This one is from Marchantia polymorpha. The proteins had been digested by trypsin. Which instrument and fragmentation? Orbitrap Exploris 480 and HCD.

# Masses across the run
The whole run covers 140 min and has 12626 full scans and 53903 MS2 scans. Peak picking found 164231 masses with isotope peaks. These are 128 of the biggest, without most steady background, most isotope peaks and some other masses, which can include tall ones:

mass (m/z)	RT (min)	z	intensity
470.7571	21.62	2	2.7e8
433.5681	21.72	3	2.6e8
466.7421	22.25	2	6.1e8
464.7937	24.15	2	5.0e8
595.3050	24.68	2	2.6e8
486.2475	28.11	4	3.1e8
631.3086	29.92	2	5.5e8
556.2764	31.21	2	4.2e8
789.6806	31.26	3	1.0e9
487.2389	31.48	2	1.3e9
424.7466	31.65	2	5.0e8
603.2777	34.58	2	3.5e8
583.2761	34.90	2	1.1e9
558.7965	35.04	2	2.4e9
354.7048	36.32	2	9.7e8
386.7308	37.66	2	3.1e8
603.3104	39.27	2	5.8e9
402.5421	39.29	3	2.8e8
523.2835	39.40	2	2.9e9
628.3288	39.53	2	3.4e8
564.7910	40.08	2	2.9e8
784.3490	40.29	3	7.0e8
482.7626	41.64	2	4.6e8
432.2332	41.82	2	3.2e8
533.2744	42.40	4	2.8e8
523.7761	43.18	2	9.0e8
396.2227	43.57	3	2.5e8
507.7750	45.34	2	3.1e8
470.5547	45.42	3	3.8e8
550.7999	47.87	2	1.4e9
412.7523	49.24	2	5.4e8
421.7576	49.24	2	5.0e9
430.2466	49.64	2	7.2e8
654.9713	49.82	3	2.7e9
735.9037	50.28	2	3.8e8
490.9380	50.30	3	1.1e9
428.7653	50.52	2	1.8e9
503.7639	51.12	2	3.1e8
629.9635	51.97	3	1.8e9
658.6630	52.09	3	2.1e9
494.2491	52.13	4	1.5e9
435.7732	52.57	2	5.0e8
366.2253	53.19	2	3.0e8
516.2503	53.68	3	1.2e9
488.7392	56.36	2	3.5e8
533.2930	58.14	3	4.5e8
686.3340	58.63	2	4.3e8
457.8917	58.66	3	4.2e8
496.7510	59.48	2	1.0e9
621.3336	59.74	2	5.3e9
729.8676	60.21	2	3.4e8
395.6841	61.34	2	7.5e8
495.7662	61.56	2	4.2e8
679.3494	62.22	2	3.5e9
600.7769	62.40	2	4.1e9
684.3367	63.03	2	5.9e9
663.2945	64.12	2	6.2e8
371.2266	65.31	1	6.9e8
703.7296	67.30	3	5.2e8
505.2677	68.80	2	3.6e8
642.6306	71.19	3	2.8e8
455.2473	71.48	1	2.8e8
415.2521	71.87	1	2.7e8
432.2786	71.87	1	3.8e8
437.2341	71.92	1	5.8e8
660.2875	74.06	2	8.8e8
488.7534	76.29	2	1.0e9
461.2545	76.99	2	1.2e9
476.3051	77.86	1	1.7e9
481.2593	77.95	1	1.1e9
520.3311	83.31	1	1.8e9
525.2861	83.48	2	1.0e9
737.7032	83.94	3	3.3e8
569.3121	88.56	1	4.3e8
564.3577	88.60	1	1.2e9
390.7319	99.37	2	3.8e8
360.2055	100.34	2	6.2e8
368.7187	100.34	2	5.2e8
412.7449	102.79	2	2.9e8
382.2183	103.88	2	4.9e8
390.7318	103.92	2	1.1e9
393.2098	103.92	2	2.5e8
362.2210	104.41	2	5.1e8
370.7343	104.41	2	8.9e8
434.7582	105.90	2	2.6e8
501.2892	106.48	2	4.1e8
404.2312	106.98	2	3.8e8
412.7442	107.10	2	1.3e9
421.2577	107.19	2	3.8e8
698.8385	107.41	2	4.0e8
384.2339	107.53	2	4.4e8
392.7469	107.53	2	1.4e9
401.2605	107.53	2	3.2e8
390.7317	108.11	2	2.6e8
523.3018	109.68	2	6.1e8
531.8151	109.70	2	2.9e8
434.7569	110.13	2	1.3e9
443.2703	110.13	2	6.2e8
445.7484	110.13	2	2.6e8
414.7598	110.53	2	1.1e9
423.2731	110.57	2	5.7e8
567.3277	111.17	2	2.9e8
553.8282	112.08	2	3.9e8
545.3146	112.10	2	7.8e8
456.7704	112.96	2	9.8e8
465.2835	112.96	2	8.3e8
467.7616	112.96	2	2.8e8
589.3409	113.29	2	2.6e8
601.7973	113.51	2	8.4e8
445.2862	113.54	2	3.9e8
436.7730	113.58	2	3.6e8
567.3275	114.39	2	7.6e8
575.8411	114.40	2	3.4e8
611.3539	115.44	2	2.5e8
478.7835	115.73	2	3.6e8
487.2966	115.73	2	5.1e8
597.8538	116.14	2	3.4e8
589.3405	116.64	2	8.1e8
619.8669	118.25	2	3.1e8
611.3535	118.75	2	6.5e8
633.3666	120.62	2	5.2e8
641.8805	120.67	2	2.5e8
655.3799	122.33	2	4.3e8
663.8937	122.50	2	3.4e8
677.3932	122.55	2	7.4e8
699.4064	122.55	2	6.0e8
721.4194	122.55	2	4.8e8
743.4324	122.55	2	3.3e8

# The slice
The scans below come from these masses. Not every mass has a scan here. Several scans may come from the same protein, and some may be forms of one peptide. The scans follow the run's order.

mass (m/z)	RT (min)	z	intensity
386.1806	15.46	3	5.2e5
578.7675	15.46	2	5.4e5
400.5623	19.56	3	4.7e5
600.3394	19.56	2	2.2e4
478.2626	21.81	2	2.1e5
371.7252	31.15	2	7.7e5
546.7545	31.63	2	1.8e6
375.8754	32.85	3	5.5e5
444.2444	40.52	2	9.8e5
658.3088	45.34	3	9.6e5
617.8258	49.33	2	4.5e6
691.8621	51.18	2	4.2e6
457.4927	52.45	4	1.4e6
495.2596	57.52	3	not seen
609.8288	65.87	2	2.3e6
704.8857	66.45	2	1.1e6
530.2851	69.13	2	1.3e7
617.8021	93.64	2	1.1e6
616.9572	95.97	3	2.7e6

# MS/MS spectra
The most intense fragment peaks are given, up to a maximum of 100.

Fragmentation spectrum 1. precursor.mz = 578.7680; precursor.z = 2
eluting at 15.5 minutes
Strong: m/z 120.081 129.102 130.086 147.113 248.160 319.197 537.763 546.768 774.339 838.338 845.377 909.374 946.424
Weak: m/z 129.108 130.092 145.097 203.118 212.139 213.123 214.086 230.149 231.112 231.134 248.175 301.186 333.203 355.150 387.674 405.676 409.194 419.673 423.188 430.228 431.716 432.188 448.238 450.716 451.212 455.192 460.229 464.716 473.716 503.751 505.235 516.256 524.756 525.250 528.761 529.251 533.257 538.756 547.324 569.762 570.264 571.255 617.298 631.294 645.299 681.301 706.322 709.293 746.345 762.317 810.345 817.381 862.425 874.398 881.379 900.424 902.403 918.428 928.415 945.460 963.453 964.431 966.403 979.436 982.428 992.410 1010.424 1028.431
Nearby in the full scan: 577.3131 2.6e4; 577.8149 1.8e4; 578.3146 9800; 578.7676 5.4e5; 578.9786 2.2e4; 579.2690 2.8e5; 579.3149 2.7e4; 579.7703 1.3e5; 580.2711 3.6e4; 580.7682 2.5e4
Annotation:
147.11 y1 +K
248.16 y2 +T
319.20 y3 +A
448.24 y4 +E
706.32 y6 +EE
862.43 y7 +R
431.72 y7++
505.24 y8++ +M(ox)
451.21 b3 +FM(ox)R
709.29 b5 +EE
355.15 b5++
838.34 b6 +E
419.67 b6++
909.37 b7 +A
455.19 b7++
1010.42 b8 +T
129.10 y1-H2O
130.09 y1-NH3
230.15 y2-H2O
231.13 y2-NH3
301.19 y3-H2O
430.23 y4-H2O
945.46 y8-CH4SO
231.11 b2-CH4SO
516.26 b4-CH4SO
645.30 b5-CH4SO
774.34 b6-CH4SO
845.38 b7-CH4SO
946.42 b8-CH4SO
992.41 b8-H2O
681.30 a5
810.35 a6
881.38 a7
982.43 a8
546.77 precursor-CH4SO++
569.76 precursor-H2O++
120.08 immonium F
570.26 precursor-H2O++ isotope
Peptide: FM(ox)REEEATK (secure)

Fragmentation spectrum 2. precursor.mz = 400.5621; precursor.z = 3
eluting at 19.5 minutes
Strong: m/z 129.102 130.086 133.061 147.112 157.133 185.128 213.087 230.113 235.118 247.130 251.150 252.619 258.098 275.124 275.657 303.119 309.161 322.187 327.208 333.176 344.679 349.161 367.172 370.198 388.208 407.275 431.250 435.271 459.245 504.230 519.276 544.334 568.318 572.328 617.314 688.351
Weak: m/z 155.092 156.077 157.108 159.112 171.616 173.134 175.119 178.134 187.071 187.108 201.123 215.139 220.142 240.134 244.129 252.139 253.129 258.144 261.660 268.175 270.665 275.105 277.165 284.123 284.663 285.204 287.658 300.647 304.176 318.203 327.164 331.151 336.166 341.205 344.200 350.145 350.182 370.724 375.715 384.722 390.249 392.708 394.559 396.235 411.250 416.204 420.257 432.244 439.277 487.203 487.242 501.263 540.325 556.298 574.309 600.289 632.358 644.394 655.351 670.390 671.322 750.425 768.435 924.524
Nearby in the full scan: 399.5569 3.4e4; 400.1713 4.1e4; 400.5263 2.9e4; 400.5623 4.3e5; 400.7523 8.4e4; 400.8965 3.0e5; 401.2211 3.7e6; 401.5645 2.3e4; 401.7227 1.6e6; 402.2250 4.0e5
Annotation:
147.11 y1 +K
333.18 y3 +GE
432.24 y4 +V
519.28 y5 +S
632.36 y6 +L
285.20 b2 +RK
439.28 b4 +PG
220.14 b4++
568.32 b5 +E
284.66 b5++
341.21 b6++ +L
768.44 b7 +S
384.72 b7++
924.52 b9 +VG
129.10 y1-H2O
130.09 y1-NH3
258.14 y2-H2O
501.26 y5-H2O
268.18 b2-NH3
275.66 b5-H2O++
750.43 b7-H2O
375.72 b7-H2O++
540.33 a5
394.56 precursor-H2O+++
Peptide: RKPGELSVGEK (probable)

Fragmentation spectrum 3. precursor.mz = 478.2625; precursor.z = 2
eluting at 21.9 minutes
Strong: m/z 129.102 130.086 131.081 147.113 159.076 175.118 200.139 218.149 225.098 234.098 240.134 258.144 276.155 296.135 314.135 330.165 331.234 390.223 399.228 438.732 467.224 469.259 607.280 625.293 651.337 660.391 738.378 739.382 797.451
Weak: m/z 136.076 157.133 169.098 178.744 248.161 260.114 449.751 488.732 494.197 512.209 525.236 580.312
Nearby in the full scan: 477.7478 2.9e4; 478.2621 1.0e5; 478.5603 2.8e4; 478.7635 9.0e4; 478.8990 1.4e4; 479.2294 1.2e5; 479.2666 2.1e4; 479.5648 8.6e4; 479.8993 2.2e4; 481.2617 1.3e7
Annotation:
147.11 y1 +K
218.15 y2 +A
331.23 y3 +L
660.39 y6 +SEL
797.45 y7 +H
399.23 y7++
449.75 y8++ +T
159.08 b2 +GT
296.14 b3 +H
512.21 b5 +SE
625.29 b6 +L
738.38 b7 +L
129.10 y1-H2O
130.09 y1-NH3
200.14 y2-H2O
390.22 y7-H2O++
494.20 b5-H2O
607.28 b6-H2O
131.08 a2
469.26 precursor-H2O++
225.10 internal HS
330.17 internal SEL
467.22 internal HSEL
Peptide: GTHSELLAK (secure)

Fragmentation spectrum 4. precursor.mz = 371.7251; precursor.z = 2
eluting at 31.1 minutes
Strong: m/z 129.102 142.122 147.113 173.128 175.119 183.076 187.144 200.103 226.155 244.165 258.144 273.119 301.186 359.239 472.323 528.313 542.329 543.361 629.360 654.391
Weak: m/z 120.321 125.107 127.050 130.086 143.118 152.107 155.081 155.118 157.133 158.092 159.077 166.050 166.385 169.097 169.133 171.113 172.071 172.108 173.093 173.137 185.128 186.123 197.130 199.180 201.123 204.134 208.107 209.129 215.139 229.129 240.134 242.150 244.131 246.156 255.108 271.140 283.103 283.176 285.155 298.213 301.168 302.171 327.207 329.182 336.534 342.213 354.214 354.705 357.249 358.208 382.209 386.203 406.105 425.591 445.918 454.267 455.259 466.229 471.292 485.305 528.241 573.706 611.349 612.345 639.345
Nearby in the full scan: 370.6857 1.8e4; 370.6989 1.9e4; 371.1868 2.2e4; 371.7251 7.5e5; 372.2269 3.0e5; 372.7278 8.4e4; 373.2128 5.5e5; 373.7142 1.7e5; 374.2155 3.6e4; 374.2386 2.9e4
Annotation:
147.11 y1 +K
204.13 y2 +G
301.19 y3 +P
485.31 y5 +LA
542.33 y6 +G
629.36 y7 +S
201.12 b2 +IS
258.14 b3 +G
129.10 y1-H2O
130.09 y1-NH3
186.12 y2-H2O
283.18 y3-H2O
354.21 y4-H2O
611.35 y7-H2O
240.13 b3-H2O
173.13 a2
242.15 internal GLA
329.18 internal SGLA
Peptide: ISGLAPGK (secure)

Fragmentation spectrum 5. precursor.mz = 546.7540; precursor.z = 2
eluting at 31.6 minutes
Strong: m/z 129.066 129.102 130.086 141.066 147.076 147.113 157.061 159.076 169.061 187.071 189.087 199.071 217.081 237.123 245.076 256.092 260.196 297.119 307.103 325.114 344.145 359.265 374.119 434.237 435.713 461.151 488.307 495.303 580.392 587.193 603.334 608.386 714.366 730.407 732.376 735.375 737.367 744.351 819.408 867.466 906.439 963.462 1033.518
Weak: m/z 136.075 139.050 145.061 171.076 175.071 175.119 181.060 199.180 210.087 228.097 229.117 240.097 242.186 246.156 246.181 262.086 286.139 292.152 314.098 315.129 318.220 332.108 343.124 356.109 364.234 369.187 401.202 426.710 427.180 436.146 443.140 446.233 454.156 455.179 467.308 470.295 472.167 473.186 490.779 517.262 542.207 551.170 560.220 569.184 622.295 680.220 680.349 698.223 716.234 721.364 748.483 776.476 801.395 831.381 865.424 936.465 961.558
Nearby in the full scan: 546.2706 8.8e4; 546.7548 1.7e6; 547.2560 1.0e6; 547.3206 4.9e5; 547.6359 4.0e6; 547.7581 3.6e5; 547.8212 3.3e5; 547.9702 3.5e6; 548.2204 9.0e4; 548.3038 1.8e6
Annotation:
147.11 y1 +K
260.20 y2 +I
359.27 y3 +V
488.31 y4 +E
603.33 y5 +D
732.38 y6 +E
819.41 y7 +S
906.44 y8 +S
963.46 y9 +G
187.07 b2 +EG
129.10 y1-H2O
130.09 y1-NH3
242.19 y2-H2O
470.30 y4-H2O
714.37 y6-H2O
801.40 y7-H2O
401.20 y7-H2O++
169.06 b2-H2O
256.09 b3-H2O
343.12 b4-H2O
472.17 b5-H2O
587.19 b6-H2O
716.23 b7-H2O
159.08 a2
145.06 internal GS
147.08 internal SS-CO
157.06 internal SS-H2O
175.07 internal SS
189.09 internal SE-CO
199.07 internal SE-H2O
217.08 internal SE
229.12 internal EV
245.08 internal ED
314.10 internal SED-H2O
332.11 internal SED
344.15 internal DEV
356.11 internal EDE-H2O
374.12 internal EDE
461.15 internal SEDE
473.19 internal EDEV
Peptide: EGSSEDEVIK (secure)
Probably co-isolated: RPVAAIPAQGPHAEAR, charge 3, m/z 547.64; its peaks: y1 175.12, y2 246.16, y4 446.23, b5 495.30, b6 608.39, y6 680.35, y7 737.37, b8 776.48, y8 865.42, y9 936.47, b10 961.56, y10 1033.52

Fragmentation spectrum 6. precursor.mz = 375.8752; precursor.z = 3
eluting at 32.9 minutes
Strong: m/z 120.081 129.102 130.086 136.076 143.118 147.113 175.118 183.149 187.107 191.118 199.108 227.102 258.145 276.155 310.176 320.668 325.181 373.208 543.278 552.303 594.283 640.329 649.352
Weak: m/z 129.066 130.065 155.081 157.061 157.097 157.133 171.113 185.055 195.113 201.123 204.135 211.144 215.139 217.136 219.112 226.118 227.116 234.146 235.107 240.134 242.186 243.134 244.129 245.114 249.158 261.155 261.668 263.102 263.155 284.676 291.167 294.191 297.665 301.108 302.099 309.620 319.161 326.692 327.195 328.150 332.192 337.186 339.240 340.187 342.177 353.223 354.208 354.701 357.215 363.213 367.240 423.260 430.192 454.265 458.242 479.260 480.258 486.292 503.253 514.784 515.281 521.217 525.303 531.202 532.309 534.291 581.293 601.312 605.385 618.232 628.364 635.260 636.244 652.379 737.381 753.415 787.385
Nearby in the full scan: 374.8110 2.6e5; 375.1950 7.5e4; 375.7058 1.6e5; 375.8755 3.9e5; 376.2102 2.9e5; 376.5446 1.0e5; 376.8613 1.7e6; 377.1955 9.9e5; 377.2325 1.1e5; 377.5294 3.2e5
Annotation:
147.11 y1 +K
276.16 y2 +E
373.21 y3 +P
187.11 y3++
486.29 y4 +L
787.39 y7 +DAD
458.24 y8++ +K
514.78 y9++ +L
211.14 b2 +PL
339.24 b3 +K
454.27 b4 +D
525.30 b5 +A
263.16 b5++
640.33 b6 +D
320.67 b6++
753.42 b7 +L
129.10 y1-H2O
130.09 y1-NH3
258.15 y2-H2O
183.15 a2
302.10 internal DAD
340.19 internal LPE
357.22 internal LKD
430.19 internal KDAD
515.28 y9++ isotope
Peptide: PLKDADLPEK (secure)

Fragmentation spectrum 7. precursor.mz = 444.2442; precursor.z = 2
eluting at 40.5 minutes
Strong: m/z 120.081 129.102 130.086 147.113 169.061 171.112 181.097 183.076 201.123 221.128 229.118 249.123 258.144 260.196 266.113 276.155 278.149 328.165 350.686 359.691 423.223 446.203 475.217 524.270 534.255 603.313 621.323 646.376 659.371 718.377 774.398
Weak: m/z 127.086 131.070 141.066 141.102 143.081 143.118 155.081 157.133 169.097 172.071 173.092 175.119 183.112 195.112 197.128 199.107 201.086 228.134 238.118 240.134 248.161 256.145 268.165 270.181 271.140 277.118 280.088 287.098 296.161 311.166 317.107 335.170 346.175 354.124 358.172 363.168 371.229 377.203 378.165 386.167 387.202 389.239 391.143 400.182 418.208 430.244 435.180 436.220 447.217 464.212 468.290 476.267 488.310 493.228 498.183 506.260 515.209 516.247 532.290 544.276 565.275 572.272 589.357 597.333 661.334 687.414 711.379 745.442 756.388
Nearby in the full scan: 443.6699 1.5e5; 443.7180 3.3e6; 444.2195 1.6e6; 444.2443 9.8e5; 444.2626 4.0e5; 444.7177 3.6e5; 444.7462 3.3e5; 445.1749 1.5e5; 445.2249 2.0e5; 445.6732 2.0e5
Annotation:
147.11 y1 +K
260.20 y2 +L
389.24 y3 +E
488.31 y4 +V
659.37 y6 +GN
774.40 y7 +D
229.12 b2 +ID
400.18 b4 +GN
129.10 y1-H2O
130.09 y1-NH3
371.23 y3-H2O
756.39 y7-H2O
201.12 a2
258.14 a3
271.14 internal GNV
287.10 internal DGN
386.17 internal DGNV
Peptide: IDGNVELK (secure)
Probably co-isolated: AAVGLVETK, charge 2, m/z 444.26; its peaks: b2 143.08, y2 248.16, y3 377.20, y4 476.27, y5 589.36, y6 646.38, y7 745.44

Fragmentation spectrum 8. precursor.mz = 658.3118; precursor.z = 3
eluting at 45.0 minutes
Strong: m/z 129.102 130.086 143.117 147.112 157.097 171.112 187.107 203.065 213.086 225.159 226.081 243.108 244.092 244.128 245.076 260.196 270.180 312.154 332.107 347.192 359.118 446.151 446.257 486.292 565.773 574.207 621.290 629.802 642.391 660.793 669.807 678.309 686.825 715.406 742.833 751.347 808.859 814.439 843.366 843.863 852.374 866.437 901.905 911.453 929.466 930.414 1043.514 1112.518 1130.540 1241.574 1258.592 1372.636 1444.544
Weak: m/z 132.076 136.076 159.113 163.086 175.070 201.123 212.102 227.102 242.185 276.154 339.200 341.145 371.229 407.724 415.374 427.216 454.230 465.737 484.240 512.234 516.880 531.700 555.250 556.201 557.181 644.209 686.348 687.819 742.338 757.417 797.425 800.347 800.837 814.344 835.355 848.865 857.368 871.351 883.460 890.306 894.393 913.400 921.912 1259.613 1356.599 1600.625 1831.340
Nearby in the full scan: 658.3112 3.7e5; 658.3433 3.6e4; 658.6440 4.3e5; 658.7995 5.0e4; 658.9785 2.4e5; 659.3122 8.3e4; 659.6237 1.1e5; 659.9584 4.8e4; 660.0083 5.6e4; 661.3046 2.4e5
Annotation:
147.11 y1 +K
260.20 y2 +I
486.29 y4 +PE
642.39 y5 +R
757.42 y6 +D
814.44 y7 +G
407.72 y7++
929.47 y8 +N(deam)
1043.51 y9 +N
1130.54 y10 +S
565.77 y10++
1258.59 y11 +Q
629.80 y11++
1372.64 y12 +N
686.83 y12++
751.35 y13++ +E
808.86 y14++ +D
852.37 y15++ +S
901.91 y16++ +V
171.11 b2 +LG
270.18 b3 +V
930.41 b9
857.37 b16++
129.10 y1-H2O
130.09 y1-NH3
371.23 y3-H2O
911.45 y8-H2O
1241.57 y11-NH3
621.29 y11-NH3++
678.31 y12-NH3++
742.34 y13-H2O++
742.83 y13-NH3++
800.35 y14-NH3++
843.37 y15-H2O++
843.86 y15-NH3++
921.91 y17-NH3++
339.20 b4-H2O
454.23 b5-H2O
143.12 a2
242.19 a3
157.10 internal GV
159.11 internal VS-CO
175.07 internal SD-CO
187.11 internal VS
203.07 internal SD
226.08 internal EN-H2O
227.10 internal PE
243.11 internal NQ
244.09 internal EN
244.13 internal GVS
245.08 internal DE
332.11 internal SDE
359.12 internal DEN
446.15 internal SDEN
Peptide: LGVSDENQSNN(deam)GDRPEIK (secure)

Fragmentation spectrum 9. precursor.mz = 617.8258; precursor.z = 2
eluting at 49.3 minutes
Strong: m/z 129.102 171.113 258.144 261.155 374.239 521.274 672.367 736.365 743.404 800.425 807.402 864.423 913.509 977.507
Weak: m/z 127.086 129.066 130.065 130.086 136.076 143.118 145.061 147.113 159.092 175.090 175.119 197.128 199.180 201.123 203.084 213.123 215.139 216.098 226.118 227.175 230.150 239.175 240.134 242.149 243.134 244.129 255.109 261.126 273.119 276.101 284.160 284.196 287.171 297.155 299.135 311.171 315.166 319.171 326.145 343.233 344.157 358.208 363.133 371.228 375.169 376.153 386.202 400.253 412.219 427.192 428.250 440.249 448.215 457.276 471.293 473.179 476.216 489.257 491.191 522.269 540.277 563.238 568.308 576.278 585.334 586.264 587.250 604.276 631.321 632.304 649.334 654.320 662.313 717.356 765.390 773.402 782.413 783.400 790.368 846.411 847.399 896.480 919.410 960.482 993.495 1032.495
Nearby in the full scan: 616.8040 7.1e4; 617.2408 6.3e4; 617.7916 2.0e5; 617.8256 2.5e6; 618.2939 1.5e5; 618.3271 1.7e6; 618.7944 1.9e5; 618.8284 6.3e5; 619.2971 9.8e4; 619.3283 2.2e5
Annotation:
147.11 y1 +K
261.16 y2 +N
374.24 y3 +L
521.27 y4 +M(ox)
649.33 y5 +Q
736.37 y6 +S
807.40 y7 +A
864.42 y8 +G
977.51 y9 +I
489.26 y9++
145.06 b2 +SG
258.14 b3 +I
371.23 b4 +I
428.25 b5 +G
129.10 y1-H2O
130.09 y1-NH3
244.13 y2-NH3
457.28 y4-CH4SO
585.33 y5-CH4SO
632.30 y5-NH3
672.37 y6-CH4SO
743.40 y7-CH4SO
790.37 y7-NH3
800.43 y8-CH4SO
846.41 y8-H2O
847.40 y8-NH3
913.51 y9-CH4SO
960.48 y9-NH3
240.13 b3-H2O
568.31 b7-H2O
230.15 a3
343.23 a4
400.25 a5
129.07 internal GA
143.12 internal GI-CO
171.11 internal GI
199.18 internal II-CO
216.10 internal SQ
227.18 internal II
242.15 internal IGA
261.13 internal M(ox)L
276.10 internal QM(ox)
284.20 internal GII
344.16 internal GASQ
363.13 internal SQM(ox)
375.17 internal M(ox)LN
476.22 internal SQM(ox)L
Peptide: SGIIGASQM(ox)LNK (secure)

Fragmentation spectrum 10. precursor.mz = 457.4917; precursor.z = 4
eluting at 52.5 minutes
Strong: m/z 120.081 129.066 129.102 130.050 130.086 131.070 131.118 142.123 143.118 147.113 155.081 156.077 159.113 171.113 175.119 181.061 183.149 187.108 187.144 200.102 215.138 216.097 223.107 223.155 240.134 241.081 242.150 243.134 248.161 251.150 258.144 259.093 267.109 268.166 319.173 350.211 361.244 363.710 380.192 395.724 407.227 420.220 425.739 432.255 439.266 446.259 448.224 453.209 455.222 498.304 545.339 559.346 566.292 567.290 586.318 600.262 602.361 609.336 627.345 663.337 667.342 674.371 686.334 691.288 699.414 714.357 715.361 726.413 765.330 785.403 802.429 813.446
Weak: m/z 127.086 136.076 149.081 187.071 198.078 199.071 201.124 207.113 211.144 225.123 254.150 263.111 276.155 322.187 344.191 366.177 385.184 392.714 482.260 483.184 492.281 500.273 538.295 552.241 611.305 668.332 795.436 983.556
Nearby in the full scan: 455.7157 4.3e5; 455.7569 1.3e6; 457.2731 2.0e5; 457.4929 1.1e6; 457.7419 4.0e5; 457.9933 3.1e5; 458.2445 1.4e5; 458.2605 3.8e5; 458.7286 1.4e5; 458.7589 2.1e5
Annotation:
147.11 y1 +K
248.16 y2 +T
361.24 y3 +L
498.30 y4 +H
627.35 y5 +E
726.41 y6 +V
363.71 y6++
813.45 y7 +S
407.23 y7++
983.56 y9 +GI
492.28 y9++
216.10 b2 +SQ
344.19 b3 +K
586.32 b5 +LE
715.36 b6 +E
129.10 y1-H2O
130.09 y1-NH3
609.34 y5-H2O
795.44 y7-H2O
199.07 b2-NH3
439.27 b4-H2O
240.13 internal GIS-H2O
258.14 internal GIS
366.18 internal VEH
380.19 internal EHL
453.21 internal SVEH
500.27 internal KLEE
Peptide: SQKLEEEGISVEHLTK (secure)

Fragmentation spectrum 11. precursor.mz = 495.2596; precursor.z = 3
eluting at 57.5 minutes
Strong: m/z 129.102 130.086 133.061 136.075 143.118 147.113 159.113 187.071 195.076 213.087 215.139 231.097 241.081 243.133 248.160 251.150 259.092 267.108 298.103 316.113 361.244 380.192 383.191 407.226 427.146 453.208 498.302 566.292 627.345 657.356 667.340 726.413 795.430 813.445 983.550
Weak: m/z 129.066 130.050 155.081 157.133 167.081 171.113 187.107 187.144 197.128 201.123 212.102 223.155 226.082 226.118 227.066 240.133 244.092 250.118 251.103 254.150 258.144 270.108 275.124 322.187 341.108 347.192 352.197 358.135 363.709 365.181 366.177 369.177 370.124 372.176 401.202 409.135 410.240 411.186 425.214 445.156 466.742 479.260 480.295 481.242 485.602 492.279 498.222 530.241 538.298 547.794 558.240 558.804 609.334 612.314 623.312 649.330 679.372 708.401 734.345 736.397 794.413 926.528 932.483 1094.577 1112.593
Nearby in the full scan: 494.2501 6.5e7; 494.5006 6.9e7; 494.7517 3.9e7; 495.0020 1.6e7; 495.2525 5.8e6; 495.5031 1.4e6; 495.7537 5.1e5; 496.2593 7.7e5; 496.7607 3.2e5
Relative to scan 10, this peptide measures about 343.18 Da lighter. Recurring here: that scan's y4, y5, y6, y6++, y7, y7++, y9 and y9++. Moved by the same mass: that scan's b5 to 243.13 (b2 here), b6 to 372.18 (b3 here).
Annotation:
147.11 y1 +K
248.16 y2 +T
361.24 y3 +L
498.30 y4 +H
627.35 y5 +E
726.41 y6 +V
363.71 y6++
813.45 y7 +S
407.23 y7++
926.53 y8 +I
983.55 y9 +G
492.28 y9++
1112.59 y10 +E
243.13 b2 +LE
372.18 b3 +E
558.24 b5 +EG
129.10 y1-H2O
130.09 y1-NH3
480.30 y4-H2O
609.33 y5-H2O
708.40 y6-H2O
795.43 y7-H2O
1094.58 y10-H2O
547.79 y10-H2O++
612.31 y11-H2O++
215.14 a2
530.24 a5
143.12 internal GI-CO
159.11 internal SV-CO
171.11 internal GI
187.07 internal EG
187.11 internal SV
201.12 internal IS
223.16 internal HL-CO
231.10 internal EE-CO
240.13 internal GIS-H2O
241.08 internal EE-H2O
251.15 internal HL
258.14 internal GIS
259.09 internal EE
267.11 internal EH
298.10 internal EEG-H2O
316.11 internal EEG
352.20 internal HLT
366.18 internal VEH
380.19 internal EHL
445.16 internal EEEG
453.21 internal SVEH
479.26 internal VEHL
481.24 internal EHLT
Peptide: LEEEGISVEHLTK (secure)
Probably co-isolated: DQNYPGAIAIHHPNVAEK, charge 4, m/z 494.25; its peaks: b2 244.09, y3 347.19, b3 358.14, y6 657.36, y7 794.41

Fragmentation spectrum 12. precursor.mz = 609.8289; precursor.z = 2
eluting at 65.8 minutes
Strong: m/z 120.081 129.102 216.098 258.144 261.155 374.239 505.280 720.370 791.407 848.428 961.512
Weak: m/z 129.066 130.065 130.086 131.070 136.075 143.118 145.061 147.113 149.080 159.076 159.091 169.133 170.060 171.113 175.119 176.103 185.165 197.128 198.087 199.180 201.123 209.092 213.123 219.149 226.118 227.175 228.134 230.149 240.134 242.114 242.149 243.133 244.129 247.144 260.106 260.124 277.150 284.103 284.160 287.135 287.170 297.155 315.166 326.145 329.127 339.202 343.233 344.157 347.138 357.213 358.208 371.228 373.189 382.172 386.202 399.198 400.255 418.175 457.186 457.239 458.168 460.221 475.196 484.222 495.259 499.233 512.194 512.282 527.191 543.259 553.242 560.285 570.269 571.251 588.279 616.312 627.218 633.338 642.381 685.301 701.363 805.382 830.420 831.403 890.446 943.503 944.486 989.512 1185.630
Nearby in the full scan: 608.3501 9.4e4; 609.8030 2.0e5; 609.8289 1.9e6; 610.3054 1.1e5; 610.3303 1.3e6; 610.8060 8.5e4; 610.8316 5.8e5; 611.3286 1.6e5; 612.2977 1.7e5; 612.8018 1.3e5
Against scan 9, this peptide measures about 15.99 Da lighter. The peaks in common include scan 9's b2, b3, b4, y1, y2 and y3. Moved by the same mass: scan 9's y4 to 505.28, y5 to 633.34, y6 to 720.37, y7 to 791.41, y8 to 848.43.
Annotation:
147.11 y1 +K
261.16 y2 +N
374.24 y3 +L
505.28 y4 +M
633.34 y5 +Q
720.37 y6 +S
791.41 y7 +A
848.43 y8 +G
961.51 y9 +I
145.06 b2 +SG
258.14 b3 +I
371.23 b4 +I
129.10 y1-H2O
130.09 y1-NH3
244.13 y2-NH3
357.21 y3-NH3
616.31 y5-NH3
830.42 y8-H2O
831.40 y8-NH3
943.50 y9-H2O
944.49 y9-NH3
240.13 b3-H2O
230.15 a3
343.23 a4
129.07 internal GA
143.12 internal GI-CO
159.08 internal AS
171.11 internal GI
198.09 internal SQ-H2O
199.18 internal II-CO
216.10 internal SQ
227.18 internal II
228.13 internal LN
242.15 internal IGA
260.11 internal QM
287.14 internal ASQ
329.13 internal SQM-H2O
344.16 internal GASQ
347.14 internal SQM
373.19 internal QML
418.18 internal ASQM
460.22 internal SQML
Peptide: SGIIGASQMLNK (secure)

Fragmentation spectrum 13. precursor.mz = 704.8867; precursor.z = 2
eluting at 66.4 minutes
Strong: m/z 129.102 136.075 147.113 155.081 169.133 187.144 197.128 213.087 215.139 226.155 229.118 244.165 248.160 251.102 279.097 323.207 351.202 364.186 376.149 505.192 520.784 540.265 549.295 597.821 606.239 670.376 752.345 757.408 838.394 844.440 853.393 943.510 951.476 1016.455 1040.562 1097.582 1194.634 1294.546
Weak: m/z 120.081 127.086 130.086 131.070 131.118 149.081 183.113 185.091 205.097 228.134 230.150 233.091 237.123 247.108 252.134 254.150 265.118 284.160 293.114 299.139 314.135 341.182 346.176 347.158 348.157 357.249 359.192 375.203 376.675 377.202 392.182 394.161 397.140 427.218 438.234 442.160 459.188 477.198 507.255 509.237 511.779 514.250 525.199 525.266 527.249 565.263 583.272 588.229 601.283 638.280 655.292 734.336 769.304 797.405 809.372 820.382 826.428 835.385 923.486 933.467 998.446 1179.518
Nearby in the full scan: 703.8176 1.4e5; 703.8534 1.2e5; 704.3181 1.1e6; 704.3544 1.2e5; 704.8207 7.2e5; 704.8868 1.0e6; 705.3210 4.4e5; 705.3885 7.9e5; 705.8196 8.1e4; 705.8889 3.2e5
Annotation:
147.11 y1 +K
244.17 y2 +P
357.25 y3 +L
670.38 y6 +PSE
757.41 y7 +S
844.44 y8 +S
943.51 y9 +V
1040.56 y10 +P
520.78 y10++
1097.58 y11 +G
549.30 y11++
1194.63 y12 +P
597.82 y12++
215.14 b2 +TL
923.49 b10
129.10 y1-H2O
130.09 y1-NH3
226.16 y2-H2O
826.43 y8-H2O
511.78 y10-H2O++
197.13 b2-H2O
351.20 b4-H2O
187.14 a2
127.09 internal PG-CO
155.08 internal PG
185.09 internal SP
252.13 internal PGP
254.15 internal GPV
284.16 internal PVS
314.14 internal PSE
341.18 internal GPVS
427.22 internal PSEL
438.23 internal PGPVS
525.27 internal PGPVSS
Peptide: TLPGPVSSPSELPK (secure)

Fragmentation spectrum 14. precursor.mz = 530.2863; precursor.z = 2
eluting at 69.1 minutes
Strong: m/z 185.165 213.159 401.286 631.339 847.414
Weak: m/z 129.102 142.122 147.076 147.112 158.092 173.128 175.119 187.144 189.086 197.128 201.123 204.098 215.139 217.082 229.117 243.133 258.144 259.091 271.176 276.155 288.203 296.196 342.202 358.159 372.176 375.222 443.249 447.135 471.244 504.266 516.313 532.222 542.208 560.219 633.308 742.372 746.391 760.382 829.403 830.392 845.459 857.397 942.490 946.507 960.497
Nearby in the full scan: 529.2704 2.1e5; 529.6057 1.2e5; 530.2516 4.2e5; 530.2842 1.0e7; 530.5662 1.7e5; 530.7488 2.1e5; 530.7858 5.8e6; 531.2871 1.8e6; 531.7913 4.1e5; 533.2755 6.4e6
Annotation:
175.12 y1 +R
288.20 y2 +L
401.29 y3 +L
516.31 y4 +D
631.34 y5 +D
760.38 y6 +E
847.41 y7 +S
960.50 y8 +I
213.16 b2 +VI
158.09 y1-NH3
271.18 y2-NH3
742.37 y6-H2O
829.40 y7-H2O
830.39 y7-NH3
942.49 y8-H2O
185.17 a2
173.13 internal IS-CO
189.09 internal SE-CO
201.12 internal IS
217.08 internal SE
229.12 internal DL
342.20 internal DLL
447.14 internal SEDD
Peptide: VISEDDLLR (secure)

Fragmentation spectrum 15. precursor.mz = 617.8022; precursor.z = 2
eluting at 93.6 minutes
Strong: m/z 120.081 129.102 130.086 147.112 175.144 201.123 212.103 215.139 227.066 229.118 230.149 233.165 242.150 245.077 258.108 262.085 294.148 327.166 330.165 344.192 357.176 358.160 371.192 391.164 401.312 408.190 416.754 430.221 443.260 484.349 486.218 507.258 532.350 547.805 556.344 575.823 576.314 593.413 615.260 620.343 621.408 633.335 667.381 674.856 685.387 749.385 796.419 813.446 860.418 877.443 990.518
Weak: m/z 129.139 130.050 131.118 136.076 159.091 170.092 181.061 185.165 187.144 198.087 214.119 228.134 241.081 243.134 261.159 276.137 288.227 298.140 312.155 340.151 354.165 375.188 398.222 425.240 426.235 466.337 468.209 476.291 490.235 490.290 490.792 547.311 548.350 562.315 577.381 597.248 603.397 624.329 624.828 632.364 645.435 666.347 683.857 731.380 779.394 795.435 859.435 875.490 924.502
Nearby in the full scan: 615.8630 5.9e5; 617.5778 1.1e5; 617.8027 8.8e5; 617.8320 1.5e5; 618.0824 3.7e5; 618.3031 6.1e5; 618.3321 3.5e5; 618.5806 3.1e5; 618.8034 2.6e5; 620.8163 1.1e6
Annotation:
147.11 y1 +K
294.15 y2 +M(ox)
408.19 y3 +N
507.26 y4 +V
620.34 y5 +L
749.39 y6 +E
877.44 y7 +Q
990.52 y8 +L
130.05 b1 +(ac)-S
245.08 b2 +D
358.16 b3 +L
486.22 b4 +Q
615.26 b5 +E
129.10 y1-H2O
130.09 y1-NH3
230.15 y2-CH4SO
276.14 y2-H2O
344.19 y3-CH4SO
391.16 y3-NH3
443.26 y4-CH4SO
490.24 y4-NH3
556.34 y5-CH4SO
685.39 y6-CH4SO
731.38 y6-H2O
813.45 y7-CH4SO
859.44 y7-H2O
860.42 y7-NH3
430.22 y7-H2O++
227.07 b2-H2O
340.15 b3-H2O
468.21 b4-H2O
597.25 b5-H2O
330.17 a3
201.12 internal DL-CO
214.12 internal VN
215.14 internal EL-CO
229.12 internal DL
242.15 internal LQ
243.13 internal EL
258.11 internal QE
262.09 internal NM(ox)
357.18 internal DLQ
371.19 internal LQE
Peptide: (ac)-SDLQELVNM(ox)K (secure)

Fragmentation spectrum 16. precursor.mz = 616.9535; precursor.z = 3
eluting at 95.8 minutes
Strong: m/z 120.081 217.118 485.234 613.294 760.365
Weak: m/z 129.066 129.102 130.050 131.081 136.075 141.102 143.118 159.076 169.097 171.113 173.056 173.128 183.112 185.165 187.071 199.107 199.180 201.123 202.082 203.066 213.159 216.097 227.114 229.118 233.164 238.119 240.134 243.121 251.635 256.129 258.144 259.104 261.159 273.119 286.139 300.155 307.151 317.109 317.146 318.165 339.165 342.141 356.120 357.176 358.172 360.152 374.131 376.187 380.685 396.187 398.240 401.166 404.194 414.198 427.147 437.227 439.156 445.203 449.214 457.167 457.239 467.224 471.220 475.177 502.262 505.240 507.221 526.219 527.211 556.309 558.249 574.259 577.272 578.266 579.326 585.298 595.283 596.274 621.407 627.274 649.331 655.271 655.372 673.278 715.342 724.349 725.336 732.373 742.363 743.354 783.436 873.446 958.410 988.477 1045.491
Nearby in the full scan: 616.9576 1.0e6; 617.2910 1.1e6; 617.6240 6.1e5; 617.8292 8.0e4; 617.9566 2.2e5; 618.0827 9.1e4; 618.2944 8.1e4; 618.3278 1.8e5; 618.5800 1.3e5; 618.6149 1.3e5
Annotation: no ion series assigned
Peptide: unknown

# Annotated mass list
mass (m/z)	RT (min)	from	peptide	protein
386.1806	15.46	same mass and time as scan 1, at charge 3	FM(ox)REEEATK	Mechanosensitive ion channel MscS domain-containing protein (A0A176W1U8)
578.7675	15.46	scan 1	FM(ox)REEEATK	Mechanosensitive ion channel MscS domain-containing protein (A0A176W1U8)
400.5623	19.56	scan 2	RKPGELSVGEK	RNA helicase (A0A176WBM6)
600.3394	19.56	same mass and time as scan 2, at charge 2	RKPGELSVGEK	RNA helicase (A0A176WBM6)
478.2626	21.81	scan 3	GTHSELLAK	Uncharacterized protein (A0A176WKF0)
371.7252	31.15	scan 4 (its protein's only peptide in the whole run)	ISGLAPGK	Superoxide dismutase [Cu-Zn] (A0A176W6N8) (rests on one peptide)
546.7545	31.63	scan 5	EGSSEDEVIK	Uncharacterized protein (A0A176WKF0)
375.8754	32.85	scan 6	PLKDADLPEK	Mechanosensitive ion channel MscS domain-containing protein (A0A176W1U8)
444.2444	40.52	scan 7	IDGNVELK	Uncharacterized protein (A0A176WKF0)
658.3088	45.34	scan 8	LGVSDENQSNN(deam)GDRPEIK	RNA helicase (A0A176WBM6)
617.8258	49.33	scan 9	SGIIGASQM(ox)LNK	Mechanosensitive ion channel MscS domain-containing protein (A0A176W1U8)
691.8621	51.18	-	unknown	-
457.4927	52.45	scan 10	SQKLEEEGISVEHLTK	Mechanosensitive ion channel MscS domain-containing protein (A0A176W1U8)
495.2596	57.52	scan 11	LEEEGISVEHLTK	Mechanosensitive ion channel MscS domain-containing protein (A0A176W1U8)
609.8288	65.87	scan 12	SGIIGASQMLNK	Mechanosensitive ion channel MscS domain-containing protein (A0A176W1U8)
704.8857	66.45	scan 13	TLPGPVSSPSELPK	a variant or close relative of Glutamine synthetase (A0AAF6BP94)
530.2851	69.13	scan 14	VISEDDLLR	Mechanosensitive ion channel MscS domain-containing protein (A0A176W1U8)
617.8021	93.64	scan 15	(ac)-SDLQELVNM(ox)K	Glutamine synthetase (A0AAF6BP94)
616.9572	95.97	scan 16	unknown	-

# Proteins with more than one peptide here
- Scans 1, 6, 9, 10, 11, 12 and 14: 6 peptides of Mechanosensitive ion channel MscS domain-containing protein (AXG93_1774s1370, A0A176W1U8). These scans cover residues 478-487, 709-720, 744-759 and 824-841 of its 1121 residues.
- Scans 2 and 8: 2 peptides of RNA helicase (AXG93_40s1050, A0A176WBM6). These scans cover residues 26-36 and 42-59 of its 545 residues.
- Scans 3, 5 and 7: 3 peptides of Uncharacterized protein (AXG93_4689s1230, A0A176WKF0). These scans cover residues 512-521, 1095-1102 and 1317-1325 of its 1344 residues.
- Scans 13 and 15: 2 peptides of Glutamine synthetase (Mp_6g06750, A0AAF6BP94) or of its close relatives.